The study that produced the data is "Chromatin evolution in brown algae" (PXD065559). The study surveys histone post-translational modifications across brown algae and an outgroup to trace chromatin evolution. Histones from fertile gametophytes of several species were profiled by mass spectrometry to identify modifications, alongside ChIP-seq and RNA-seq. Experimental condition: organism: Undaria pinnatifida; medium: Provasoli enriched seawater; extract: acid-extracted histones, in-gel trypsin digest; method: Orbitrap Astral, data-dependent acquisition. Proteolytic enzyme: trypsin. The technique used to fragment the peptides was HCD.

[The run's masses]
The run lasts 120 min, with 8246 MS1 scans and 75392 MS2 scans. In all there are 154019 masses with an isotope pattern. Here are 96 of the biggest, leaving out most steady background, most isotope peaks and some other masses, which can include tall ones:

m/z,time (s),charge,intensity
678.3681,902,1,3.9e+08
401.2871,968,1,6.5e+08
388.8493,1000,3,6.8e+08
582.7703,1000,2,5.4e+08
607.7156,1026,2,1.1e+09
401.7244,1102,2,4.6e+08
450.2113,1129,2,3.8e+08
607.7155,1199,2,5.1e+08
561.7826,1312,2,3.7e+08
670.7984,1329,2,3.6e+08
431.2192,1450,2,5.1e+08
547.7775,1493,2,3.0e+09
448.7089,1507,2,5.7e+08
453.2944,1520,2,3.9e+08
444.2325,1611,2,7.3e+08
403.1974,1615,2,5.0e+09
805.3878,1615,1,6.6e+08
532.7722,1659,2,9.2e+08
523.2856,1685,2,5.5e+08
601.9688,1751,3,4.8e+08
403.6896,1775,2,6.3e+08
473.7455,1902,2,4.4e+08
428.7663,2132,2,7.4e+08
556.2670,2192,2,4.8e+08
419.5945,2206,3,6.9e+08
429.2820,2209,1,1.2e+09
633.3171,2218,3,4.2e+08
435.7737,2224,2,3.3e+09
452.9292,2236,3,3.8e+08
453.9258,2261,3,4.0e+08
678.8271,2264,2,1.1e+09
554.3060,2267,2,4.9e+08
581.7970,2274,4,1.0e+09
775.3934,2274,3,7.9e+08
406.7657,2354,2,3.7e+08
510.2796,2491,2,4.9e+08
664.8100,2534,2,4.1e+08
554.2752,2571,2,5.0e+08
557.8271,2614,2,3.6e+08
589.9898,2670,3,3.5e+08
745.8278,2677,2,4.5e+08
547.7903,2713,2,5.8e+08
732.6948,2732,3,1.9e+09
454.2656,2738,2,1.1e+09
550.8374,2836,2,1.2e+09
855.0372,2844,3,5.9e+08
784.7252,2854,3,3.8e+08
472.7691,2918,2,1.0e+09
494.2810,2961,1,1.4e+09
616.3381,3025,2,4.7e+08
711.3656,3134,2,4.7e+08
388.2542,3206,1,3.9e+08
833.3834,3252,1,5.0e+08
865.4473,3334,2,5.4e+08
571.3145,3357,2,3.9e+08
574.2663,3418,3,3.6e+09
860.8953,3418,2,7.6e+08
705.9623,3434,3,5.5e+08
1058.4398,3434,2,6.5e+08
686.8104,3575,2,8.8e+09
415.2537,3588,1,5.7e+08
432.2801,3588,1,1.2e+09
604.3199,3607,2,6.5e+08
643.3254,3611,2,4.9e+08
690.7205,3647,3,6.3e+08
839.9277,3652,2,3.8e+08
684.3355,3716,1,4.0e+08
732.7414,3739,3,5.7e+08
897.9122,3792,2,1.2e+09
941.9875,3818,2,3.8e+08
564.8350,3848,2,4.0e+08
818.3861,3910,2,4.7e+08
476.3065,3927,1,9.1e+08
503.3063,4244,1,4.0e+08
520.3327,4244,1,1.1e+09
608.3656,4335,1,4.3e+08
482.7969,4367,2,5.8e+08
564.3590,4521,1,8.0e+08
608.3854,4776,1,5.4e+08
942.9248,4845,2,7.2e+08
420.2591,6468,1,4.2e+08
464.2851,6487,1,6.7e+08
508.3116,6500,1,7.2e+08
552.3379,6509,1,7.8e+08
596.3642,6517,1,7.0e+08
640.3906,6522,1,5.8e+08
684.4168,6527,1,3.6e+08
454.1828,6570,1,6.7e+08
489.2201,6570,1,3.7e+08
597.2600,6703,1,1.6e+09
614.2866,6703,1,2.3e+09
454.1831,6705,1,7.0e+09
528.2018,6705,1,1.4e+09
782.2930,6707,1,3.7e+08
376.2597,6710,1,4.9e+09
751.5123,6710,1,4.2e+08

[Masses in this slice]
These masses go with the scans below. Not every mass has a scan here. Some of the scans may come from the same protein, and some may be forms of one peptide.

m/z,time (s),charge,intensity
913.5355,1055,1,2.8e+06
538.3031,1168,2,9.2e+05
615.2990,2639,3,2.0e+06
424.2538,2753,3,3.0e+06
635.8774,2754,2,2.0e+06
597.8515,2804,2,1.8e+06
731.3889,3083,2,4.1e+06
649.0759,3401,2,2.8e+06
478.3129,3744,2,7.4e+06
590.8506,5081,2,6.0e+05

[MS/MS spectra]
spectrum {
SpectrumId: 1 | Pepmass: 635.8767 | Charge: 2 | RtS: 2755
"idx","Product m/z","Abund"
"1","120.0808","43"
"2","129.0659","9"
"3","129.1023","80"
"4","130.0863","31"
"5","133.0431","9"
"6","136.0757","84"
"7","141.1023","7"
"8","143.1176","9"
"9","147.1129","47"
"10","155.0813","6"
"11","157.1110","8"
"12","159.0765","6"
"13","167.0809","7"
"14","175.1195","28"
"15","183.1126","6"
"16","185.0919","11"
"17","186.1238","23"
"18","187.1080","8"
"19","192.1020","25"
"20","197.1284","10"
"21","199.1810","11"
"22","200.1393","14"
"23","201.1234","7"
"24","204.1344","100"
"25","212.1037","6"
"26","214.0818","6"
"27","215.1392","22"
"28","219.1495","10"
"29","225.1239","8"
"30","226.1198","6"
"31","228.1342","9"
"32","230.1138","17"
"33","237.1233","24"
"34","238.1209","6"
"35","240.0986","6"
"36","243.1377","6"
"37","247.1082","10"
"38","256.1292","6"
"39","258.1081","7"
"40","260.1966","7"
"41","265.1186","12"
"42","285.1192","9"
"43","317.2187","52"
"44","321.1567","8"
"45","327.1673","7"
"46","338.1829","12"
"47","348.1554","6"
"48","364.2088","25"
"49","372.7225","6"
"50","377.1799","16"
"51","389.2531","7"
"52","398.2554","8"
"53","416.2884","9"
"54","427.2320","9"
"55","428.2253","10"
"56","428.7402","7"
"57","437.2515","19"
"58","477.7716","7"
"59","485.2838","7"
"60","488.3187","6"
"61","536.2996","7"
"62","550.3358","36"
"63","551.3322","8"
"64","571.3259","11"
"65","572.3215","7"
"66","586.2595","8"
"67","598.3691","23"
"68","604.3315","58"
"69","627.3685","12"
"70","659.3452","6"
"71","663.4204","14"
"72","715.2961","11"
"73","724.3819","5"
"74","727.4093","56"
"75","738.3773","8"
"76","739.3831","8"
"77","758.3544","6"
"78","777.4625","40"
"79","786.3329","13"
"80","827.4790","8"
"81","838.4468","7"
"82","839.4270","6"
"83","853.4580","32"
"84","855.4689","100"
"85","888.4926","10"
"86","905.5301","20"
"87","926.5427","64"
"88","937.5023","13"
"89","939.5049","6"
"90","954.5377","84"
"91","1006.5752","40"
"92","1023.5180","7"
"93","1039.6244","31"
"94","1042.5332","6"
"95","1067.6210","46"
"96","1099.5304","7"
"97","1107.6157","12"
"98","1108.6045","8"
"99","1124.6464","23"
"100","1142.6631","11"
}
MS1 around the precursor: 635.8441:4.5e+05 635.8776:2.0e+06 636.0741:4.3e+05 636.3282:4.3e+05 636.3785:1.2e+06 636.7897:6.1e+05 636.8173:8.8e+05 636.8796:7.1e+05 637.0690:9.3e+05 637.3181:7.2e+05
Peak annotations:
147.11  y1
204.13  y2
317.22  y3
416.29  y4
437.25  y8++
398.26  b3
485.28  b4
598.37  b5
727.41  b6
364.21  b6++
855.47  b7
954.54  b8
477.77  b8++
1067.62  b9
1124.65  b10
129.10  y1-H2O
130.09  y1-NH3
186.12  y2-H2O
187.11  y2-NH3
428.74  y8-NH3++
838.45  b7-NH3
937.50  b8-NH3
1107.62  b10-NH3
827.48  a7
926.54  a8
1039.62  a9
627.37  precursor-NH3++
Candidates:
* RQISLEQVLGK (prob. 99%)
From: Small ribosomal subunit protein uS5c (rps5, A0A6B7II86, Scytosiphon promiscuus)

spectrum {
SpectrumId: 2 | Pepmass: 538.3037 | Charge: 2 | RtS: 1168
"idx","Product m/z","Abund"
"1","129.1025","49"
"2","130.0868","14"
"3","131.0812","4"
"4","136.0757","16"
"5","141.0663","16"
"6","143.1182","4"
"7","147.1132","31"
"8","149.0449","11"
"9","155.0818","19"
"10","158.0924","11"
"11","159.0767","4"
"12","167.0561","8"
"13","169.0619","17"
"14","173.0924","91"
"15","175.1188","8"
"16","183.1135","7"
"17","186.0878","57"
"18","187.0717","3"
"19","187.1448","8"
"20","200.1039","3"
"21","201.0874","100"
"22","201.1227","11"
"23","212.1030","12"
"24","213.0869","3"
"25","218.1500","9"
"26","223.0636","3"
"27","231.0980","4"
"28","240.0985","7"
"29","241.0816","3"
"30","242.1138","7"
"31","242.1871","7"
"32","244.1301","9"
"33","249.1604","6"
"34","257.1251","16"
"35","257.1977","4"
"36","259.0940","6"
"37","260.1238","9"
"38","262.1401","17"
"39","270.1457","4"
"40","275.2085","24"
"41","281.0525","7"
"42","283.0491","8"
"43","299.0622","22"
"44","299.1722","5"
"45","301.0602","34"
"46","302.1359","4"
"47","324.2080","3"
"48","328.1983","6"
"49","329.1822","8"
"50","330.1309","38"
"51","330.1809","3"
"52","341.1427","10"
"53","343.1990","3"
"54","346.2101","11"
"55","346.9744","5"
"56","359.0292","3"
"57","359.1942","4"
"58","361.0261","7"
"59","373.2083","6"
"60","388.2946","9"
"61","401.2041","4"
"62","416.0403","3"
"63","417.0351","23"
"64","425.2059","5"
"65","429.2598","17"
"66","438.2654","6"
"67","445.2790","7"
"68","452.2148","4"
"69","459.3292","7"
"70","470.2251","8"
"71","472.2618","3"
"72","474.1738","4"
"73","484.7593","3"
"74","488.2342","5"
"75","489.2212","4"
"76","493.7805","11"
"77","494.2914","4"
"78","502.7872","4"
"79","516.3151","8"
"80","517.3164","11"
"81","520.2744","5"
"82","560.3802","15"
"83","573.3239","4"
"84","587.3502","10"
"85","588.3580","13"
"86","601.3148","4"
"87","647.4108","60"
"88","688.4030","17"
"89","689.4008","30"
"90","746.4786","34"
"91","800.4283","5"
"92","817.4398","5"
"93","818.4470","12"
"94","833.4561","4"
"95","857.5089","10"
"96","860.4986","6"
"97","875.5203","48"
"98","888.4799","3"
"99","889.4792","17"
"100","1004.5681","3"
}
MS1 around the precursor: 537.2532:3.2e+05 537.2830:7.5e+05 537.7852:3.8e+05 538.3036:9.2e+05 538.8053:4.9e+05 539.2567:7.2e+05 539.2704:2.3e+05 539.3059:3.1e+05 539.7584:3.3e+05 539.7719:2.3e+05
Peak annotations:
147.11  y1
275.21  y2
388.29  y3
459.33  y4
560.38  y5
647.41  y6
324.21  y6++
746.48  y7
875.52  y8
438.27  y8++
1004.57  y9
502.79  y9++
201.09  b2
330.13  b3
129.10  y1-H2O
130.09  y1-NH3
257.20  y2-H2O
857.51  y8-H2O
429.26  y8-H2O++
493.78  y9-H2O++
173.09  a2
302.14  a3
231.10  internal EE-CO
241.08  internal EE-H2O
242.11  internal STA-H2O
242.19  internal IK
259.09  internal EE
260.12  internal STA
359.19  internal VSTA
373.21  internal STAI
Candidates:
* AEEVSTAIKK (prob. 99%)
From: Small ribosomal subunit protein uS5c (rps5, A0A6B7II86, Scytosiphon promiscuus)

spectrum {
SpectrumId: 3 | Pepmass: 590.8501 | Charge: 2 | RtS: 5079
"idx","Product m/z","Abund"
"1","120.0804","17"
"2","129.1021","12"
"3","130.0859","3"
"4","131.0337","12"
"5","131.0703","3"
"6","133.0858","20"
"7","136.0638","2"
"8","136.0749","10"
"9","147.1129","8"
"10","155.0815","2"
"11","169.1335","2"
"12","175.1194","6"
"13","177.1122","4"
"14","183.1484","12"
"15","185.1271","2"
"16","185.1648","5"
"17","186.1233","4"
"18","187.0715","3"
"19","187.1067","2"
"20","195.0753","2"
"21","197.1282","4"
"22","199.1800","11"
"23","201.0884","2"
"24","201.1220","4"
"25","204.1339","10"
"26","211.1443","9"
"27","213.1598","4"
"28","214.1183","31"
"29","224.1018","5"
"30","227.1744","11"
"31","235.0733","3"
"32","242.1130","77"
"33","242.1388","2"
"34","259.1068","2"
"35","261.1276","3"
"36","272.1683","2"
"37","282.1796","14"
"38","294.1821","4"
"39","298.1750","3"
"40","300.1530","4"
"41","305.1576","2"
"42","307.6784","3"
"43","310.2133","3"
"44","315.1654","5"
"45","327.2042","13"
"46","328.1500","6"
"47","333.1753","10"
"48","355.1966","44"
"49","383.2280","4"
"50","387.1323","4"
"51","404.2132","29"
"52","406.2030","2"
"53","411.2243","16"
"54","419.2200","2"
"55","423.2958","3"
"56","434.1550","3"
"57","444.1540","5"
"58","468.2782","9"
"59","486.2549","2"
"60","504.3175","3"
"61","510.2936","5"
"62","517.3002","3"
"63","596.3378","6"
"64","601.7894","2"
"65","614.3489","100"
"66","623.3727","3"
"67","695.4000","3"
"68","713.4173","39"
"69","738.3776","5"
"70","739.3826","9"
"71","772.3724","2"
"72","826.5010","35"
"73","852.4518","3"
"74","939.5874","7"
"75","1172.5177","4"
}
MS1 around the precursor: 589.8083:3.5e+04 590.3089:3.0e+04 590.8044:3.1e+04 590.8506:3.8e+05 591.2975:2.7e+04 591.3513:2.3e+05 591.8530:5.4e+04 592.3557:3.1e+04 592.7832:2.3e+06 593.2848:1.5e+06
Peak annotations:
147.11  y1
204.13  y2
333.18  y3
404.21  y4
517.30  y5
614.35  y6
307.68  y6++
713.42  y7
826.50  y8
939.59  y9
242.11  b2
355.20  b3
468.28  b4
129.10  y1-H2O
130.09  y1-NH3
186.12  y2-H2O
187.11  y2-NH3
315.17  y3-H2O
596.34  y6-H2O
224.10  b2-H2O
214.12  a2
327.20  a3
169.13  internal VP-CO
183.15  internal PI-CO
185.13  internal IA
185.16  internal VI-CO
187.07  internal EG
197.13  internal VP
199.18  internal II-CO
201.09  internal AE
211.14  internal PI
213.16  internal VI
227.17  internal II
282.18  internal PIA
310.21  internal IVP
411.22  internal PIAE
423.30  internal IIVP
Candidates:
* (fo)-NVIIVPIAEGK (prob. 90%)
From: Small ribosomal subunit protein uS5c (rps5, A0A6B7II86, Scytosiphon promiscuus)

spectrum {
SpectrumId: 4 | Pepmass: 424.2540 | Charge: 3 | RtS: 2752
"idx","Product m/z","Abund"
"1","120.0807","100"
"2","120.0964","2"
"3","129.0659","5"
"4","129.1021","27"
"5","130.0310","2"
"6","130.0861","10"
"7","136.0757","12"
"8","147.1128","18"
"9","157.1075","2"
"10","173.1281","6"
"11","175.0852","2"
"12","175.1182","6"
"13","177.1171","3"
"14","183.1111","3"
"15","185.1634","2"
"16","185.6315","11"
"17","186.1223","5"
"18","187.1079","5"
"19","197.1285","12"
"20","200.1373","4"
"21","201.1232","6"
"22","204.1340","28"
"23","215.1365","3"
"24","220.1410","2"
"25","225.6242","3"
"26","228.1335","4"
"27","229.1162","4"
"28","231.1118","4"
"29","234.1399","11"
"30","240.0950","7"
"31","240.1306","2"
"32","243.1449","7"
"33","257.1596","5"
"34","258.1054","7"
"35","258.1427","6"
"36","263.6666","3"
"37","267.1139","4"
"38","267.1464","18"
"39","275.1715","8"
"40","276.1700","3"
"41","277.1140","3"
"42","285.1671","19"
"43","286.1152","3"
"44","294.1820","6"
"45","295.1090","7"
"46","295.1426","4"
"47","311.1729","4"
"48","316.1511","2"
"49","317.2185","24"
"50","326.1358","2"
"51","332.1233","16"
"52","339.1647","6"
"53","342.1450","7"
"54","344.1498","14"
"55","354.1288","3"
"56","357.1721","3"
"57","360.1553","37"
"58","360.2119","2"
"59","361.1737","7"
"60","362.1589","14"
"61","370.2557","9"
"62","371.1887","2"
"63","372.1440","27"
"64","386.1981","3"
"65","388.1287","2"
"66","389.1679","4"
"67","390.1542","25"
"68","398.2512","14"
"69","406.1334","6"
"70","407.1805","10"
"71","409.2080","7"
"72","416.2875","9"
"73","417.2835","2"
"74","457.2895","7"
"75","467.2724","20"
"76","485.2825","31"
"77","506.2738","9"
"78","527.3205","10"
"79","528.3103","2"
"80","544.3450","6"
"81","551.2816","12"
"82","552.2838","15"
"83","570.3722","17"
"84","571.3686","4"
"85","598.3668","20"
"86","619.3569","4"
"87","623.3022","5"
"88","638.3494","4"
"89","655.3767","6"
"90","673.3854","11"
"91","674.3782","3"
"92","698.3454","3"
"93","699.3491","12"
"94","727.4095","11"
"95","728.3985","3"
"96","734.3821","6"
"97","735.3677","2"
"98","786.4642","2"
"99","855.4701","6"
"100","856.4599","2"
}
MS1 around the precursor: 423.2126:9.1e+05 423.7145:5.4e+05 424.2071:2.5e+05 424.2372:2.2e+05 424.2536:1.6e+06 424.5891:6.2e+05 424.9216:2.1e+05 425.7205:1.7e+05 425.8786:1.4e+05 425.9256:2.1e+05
Same neutral mass as scan 1, in a different charge state and at about the same time. Shared peaks include scan 1's b4, b5, b6, b7, y1, y2, y3 and y4.
Peak annotations:
147.11  y1
204.13  y2
317.22  y3
416.29  y4
544.35  y5
673.39  y6
786.46  y7
285.17  b2
398.25  b3
485.28  b4
243.14  b4++
598.37  b5
727.41  b6
855.47  b7
129.10  y1-H2O
130.09  y1-NH3
186.12  y2-H2O
187.11  y2-NH3
527.32  y5-NH3
655.38  y6-H2O
467.27  b4-H2O
234.14  b4-H2O++
370.26  a3
457.29  a4
570.37  a5
Candidates:
* RQISLEQVLGK (prob. 99%)
From: Small ribosomal subunit protein uS5c (rps5, A0A6B7II86, Scytosiphon promiscuus)

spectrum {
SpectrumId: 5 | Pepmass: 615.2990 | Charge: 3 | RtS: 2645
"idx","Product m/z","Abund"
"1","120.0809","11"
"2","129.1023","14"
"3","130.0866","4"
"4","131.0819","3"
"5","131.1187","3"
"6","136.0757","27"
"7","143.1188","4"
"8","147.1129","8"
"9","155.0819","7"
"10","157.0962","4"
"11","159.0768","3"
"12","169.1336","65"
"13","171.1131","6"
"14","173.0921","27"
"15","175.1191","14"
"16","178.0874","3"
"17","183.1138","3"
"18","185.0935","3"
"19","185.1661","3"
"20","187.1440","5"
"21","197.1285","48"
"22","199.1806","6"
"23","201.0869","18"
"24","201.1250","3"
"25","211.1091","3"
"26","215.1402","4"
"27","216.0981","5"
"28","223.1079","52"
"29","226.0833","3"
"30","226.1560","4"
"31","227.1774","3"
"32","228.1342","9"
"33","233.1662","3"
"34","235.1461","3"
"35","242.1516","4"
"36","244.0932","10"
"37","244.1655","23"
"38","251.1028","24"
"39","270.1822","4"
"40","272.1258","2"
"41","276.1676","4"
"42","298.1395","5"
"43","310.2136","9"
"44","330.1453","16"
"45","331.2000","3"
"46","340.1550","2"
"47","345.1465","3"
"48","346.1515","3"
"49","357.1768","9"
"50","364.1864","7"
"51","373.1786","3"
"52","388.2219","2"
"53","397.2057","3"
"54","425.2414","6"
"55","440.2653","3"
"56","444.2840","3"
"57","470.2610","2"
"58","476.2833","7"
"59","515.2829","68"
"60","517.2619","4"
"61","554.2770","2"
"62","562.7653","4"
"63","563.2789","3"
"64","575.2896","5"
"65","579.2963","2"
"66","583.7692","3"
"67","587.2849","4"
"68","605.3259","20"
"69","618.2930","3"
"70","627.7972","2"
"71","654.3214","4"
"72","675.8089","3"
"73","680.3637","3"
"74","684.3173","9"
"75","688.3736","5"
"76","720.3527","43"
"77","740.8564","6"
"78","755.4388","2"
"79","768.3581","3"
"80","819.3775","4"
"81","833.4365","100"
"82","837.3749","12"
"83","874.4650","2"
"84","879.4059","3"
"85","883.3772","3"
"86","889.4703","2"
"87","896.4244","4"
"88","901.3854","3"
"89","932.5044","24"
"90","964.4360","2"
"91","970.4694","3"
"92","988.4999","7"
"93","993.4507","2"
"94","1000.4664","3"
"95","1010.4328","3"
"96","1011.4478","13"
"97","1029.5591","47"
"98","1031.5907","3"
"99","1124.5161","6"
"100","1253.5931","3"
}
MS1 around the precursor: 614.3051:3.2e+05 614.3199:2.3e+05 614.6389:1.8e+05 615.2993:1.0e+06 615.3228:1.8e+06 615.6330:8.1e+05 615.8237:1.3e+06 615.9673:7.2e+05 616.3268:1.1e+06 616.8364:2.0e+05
Peak annotations:
147.11  y1
244.17  y2
331.20  y3
388.22  y4
517.26  y5
654.32  y6
768.36  y7
896.42  y8
1011.45  y9
1124.52  y10
562.77  y10++
1253.59  y11
684.32  y12++
740.86  y13++
251.10  b2
364.19  b3
720.35  b6
833.44  b7
129.10  y1-H2O
130.09  y1-NH3
226.16  y2-H2O
157.10  y3-H2O++
879.41  y8-NH3
993.45  y9-H2O
618.29  y11-H2O++
675.81  y12-NH3++
223.11  a2
357.18  internal LNE
470.26  internal ILNE
136.08  Y immonium
Candidates:
* SYILNELDQNHEGSPK (prob. 99%)
From: ATP-dependent Clp protease ATP-binding subunit clpA-like protein (clpC, A0A6B7IL97, Scytosiphon promiscuus)

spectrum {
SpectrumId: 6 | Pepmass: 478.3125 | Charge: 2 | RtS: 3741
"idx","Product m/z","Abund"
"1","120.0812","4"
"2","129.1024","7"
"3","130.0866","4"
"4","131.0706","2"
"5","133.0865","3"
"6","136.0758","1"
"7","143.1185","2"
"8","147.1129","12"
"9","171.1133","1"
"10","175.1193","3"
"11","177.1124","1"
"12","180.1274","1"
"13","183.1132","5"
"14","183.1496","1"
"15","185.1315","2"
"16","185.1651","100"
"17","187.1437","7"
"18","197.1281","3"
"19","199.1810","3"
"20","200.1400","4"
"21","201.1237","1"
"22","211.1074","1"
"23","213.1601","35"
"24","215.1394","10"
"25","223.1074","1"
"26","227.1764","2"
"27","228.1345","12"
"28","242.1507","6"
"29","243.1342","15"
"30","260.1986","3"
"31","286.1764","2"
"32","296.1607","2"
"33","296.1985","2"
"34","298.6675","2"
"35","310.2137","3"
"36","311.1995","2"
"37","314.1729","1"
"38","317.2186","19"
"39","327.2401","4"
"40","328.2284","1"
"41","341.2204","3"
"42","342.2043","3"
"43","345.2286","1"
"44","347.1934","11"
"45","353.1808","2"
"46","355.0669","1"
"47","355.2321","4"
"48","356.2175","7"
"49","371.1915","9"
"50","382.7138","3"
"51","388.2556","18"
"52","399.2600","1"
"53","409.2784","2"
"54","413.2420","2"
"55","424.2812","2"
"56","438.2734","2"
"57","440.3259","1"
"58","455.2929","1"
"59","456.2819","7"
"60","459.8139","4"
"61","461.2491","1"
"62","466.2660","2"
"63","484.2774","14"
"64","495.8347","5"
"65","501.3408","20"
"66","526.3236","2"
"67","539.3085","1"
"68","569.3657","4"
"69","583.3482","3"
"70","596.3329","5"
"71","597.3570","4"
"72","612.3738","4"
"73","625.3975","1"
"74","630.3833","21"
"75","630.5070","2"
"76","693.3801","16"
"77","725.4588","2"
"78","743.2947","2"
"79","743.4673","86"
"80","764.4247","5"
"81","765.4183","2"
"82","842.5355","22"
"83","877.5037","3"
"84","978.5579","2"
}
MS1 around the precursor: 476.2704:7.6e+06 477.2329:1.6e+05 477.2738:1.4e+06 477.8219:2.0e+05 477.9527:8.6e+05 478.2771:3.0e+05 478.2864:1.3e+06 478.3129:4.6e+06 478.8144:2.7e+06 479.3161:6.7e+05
Peak annotations:
147.11  y1
260.20  y2
317.22  y3
388.26  y4
501.34  y5
630.38  y6
743.47  y7
842.54  y8
213.16  b2
129.10  y1-H2O
130.09  y1-NH3
612.37  y6-H2O
725.46  y7-H2O
185.17  a2
143.12  internal GI-CO
171.11  internal GI
215.14  internal LE-CO
242.15  internal LAG
243.13  internal LE
296.16  internal ELA-H2O
314.17  internal ELA
342.20  internal VLE
355.23  internal LAGI
356.22  internal LEL
371.19  internal ELAG
Candidates:
* IVLELAGIK (prob. 99%)
From: Small ribosomal subunit protein uS5c (rps5, A0A6B7II86, Scytosiphon promiscuus)

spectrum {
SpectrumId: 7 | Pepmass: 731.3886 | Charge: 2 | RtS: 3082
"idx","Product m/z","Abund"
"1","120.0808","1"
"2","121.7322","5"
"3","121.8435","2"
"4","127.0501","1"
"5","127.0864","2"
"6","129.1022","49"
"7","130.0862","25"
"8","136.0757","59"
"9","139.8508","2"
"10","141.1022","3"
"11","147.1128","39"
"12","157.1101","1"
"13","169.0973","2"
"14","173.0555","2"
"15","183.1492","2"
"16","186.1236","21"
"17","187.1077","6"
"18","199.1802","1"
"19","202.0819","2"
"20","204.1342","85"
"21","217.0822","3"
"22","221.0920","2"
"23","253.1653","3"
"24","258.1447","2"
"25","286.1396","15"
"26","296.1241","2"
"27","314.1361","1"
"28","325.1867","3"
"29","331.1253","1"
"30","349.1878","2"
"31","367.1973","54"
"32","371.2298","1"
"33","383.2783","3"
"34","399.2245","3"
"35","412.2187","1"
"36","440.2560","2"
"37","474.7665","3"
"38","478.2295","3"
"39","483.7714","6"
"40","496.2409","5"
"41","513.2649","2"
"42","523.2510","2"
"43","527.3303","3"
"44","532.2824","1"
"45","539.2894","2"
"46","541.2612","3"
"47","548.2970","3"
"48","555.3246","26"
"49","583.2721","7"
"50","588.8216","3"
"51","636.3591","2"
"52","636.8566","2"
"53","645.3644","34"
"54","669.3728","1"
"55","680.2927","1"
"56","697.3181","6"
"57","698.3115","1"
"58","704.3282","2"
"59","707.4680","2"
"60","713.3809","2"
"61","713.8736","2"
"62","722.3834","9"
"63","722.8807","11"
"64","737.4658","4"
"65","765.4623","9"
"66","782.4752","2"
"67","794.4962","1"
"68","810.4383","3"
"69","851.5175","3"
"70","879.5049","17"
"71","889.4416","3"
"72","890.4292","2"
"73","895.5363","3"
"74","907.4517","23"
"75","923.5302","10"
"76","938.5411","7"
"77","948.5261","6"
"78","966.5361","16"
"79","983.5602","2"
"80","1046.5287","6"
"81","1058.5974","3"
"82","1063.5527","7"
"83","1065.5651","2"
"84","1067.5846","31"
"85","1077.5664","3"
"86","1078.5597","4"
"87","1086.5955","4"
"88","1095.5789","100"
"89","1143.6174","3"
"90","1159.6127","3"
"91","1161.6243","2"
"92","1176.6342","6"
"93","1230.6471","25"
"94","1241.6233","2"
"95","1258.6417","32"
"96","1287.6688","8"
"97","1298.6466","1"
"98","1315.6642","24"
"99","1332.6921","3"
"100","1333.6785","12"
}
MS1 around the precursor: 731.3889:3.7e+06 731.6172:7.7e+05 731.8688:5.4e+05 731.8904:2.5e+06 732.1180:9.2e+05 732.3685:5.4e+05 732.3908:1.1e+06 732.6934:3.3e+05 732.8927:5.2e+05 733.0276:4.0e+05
Peak annotations:
147.11  y1
204.13  y2
367.20  y3
496.24  y4
583.27  y5
697.32  y6
907.45  y8
1063.55  y9
532.28  y9++
1176.63  y10
588.82  y10++
645.36  y11++
173.06  b2
286.14  b3
399.22  b4
555.32  b5
765.46  b7
879.50  b8
440.26  b8++
966.54  b9
483.77  b9++
1095.58  b10
548.30  b10++
1258.64  b11
1315.66  b12
129.10  y1-H2O
130.09  y1-NH3
186.12  y2-H2O
187.11  y2-NH3
349.19  y3-H2O
478.23  y4-H2O
680.29  y6-NH3
889.44  y8-H2O
890.43  y8-NH3
1046.53  y9-NH3
1159.61  y10-NH3
636.36  y11-H2O++
636.86  y11-NH3++
948.53  b9-H2O
474.77  b9-H2O++
1077.57  b10-H2O
1078.56  b10-NH3
539.29  b10-H2O++
1241.62  b11-NH3
1298.65  b12-NH3
258.14  a3
371.23  a4
527.33  a5
737.47  a7
938.54  a9
1067.58  a10
1230.65  a11
1287.67  a12
722.38  precursor-H2O++
722.88  precursor-NH3++
202.08  internal NS
217.08  internal SE
221.09  internal YG
325.19  internal PLN
331.13  internal NSE
383.28  internal ILR
412.22  internal PLNS
541.26  internal PLNSE
704.33  internal PLNSEY
136.08  Y immonium
Candidates:
* GDILRPLNSEYGK (prob. 99%)
From: Photosystem II reaction center protein H (psbH, A0A6B7II72, Scytosiphon promiscuus)

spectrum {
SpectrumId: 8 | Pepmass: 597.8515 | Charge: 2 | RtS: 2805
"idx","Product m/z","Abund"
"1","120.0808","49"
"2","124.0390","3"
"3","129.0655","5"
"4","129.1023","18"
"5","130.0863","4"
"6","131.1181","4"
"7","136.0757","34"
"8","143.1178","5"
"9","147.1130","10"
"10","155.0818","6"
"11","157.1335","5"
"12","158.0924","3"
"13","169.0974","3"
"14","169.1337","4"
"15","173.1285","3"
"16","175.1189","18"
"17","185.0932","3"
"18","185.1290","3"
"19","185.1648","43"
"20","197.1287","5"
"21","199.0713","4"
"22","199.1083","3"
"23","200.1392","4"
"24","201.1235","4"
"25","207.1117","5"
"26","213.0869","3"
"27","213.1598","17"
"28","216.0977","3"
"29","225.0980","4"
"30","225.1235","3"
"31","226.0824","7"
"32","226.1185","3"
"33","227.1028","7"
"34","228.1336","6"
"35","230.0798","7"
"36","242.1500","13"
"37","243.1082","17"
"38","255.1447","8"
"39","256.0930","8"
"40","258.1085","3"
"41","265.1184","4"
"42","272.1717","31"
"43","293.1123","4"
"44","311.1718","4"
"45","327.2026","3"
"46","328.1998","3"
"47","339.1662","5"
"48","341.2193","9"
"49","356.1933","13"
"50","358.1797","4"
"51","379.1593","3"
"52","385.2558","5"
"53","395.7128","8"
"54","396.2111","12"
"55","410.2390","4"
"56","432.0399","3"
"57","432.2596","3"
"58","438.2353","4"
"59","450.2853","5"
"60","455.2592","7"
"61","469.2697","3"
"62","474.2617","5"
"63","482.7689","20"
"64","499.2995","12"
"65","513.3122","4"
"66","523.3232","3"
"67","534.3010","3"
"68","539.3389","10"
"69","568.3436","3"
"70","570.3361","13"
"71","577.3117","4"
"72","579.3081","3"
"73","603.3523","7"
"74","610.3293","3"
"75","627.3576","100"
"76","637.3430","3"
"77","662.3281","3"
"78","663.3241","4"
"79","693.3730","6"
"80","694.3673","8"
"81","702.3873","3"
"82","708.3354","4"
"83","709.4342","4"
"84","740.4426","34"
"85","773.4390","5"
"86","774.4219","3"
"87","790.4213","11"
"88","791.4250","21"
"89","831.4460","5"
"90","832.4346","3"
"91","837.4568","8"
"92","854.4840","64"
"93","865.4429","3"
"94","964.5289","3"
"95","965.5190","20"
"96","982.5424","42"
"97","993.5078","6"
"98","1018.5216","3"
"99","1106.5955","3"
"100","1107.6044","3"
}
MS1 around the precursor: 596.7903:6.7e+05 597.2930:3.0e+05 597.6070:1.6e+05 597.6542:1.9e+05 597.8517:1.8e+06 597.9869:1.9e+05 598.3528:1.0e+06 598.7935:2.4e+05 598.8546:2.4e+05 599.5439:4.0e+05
Peak annotations:
175.12  y1
272.17  y2
385.26  y3
499.30  y4
570.34  y5
627.36  y6
740.44  y7
854.48  y8
982.54  y9
213.16  b2
341.22  b3
455.26  b4
568.34  b5
158.09  y1-NH3
255.14  y2-NH3
610.33  y6-NH3
837.46  y8-NH3
965.52  y9-NH3
438.24  b4-NH3
185.16  a2
129.07  internal GA
200.14  internal NL-CO
228.13  internal NL
242.15  internal LQ
243.11  internal QN
356.19  internal LQN
Candidates:
* VLQNLGANIPR (prob. 99%)
From: ATP-dependent Clp protease ATP-binding subunit clpA-like protein (clpC, A0A6B7IL97, Scytosiphon promiscuus)

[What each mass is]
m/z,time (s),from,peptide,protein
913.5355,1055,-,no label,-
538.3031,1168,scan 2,AEEVSTAIKK,rps5
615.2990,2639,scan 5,SYILNELDQNHEGSPK,clpC
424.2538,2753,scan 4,RQISLEQVLGK,rps5
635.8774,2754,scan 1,RQISLEQVLGK,rps5
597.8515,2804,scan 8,VLQNLGANIPR,clpC
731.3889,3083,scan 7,GDILRPLNSEYGK,psbH
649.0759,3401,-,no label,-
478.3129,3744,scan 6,IVLELAGIK,rps5
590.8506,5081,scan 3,(fo)-NVIIVPIAEGK,rps5

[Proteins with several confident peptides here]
- Scans 1, 2, 3, 4 and 6: 4 peptides of Small ribosomal subunit protein uS5c (rps5, A0A6B7II86, Scytosiphon promiscuus). These scans cover residues 52-61, 69-79, 113-121 and 157-167 of its 167 residues.
- Scans 5 and 8: 2 peptides of ATP-dependent Clp protease ATP-binding subunit clpA-like protein (clpC, A0A6B7IL97, Scytosiphon promiscuus). These scans cover residues 123-133 and 136-151 of its 893 residues.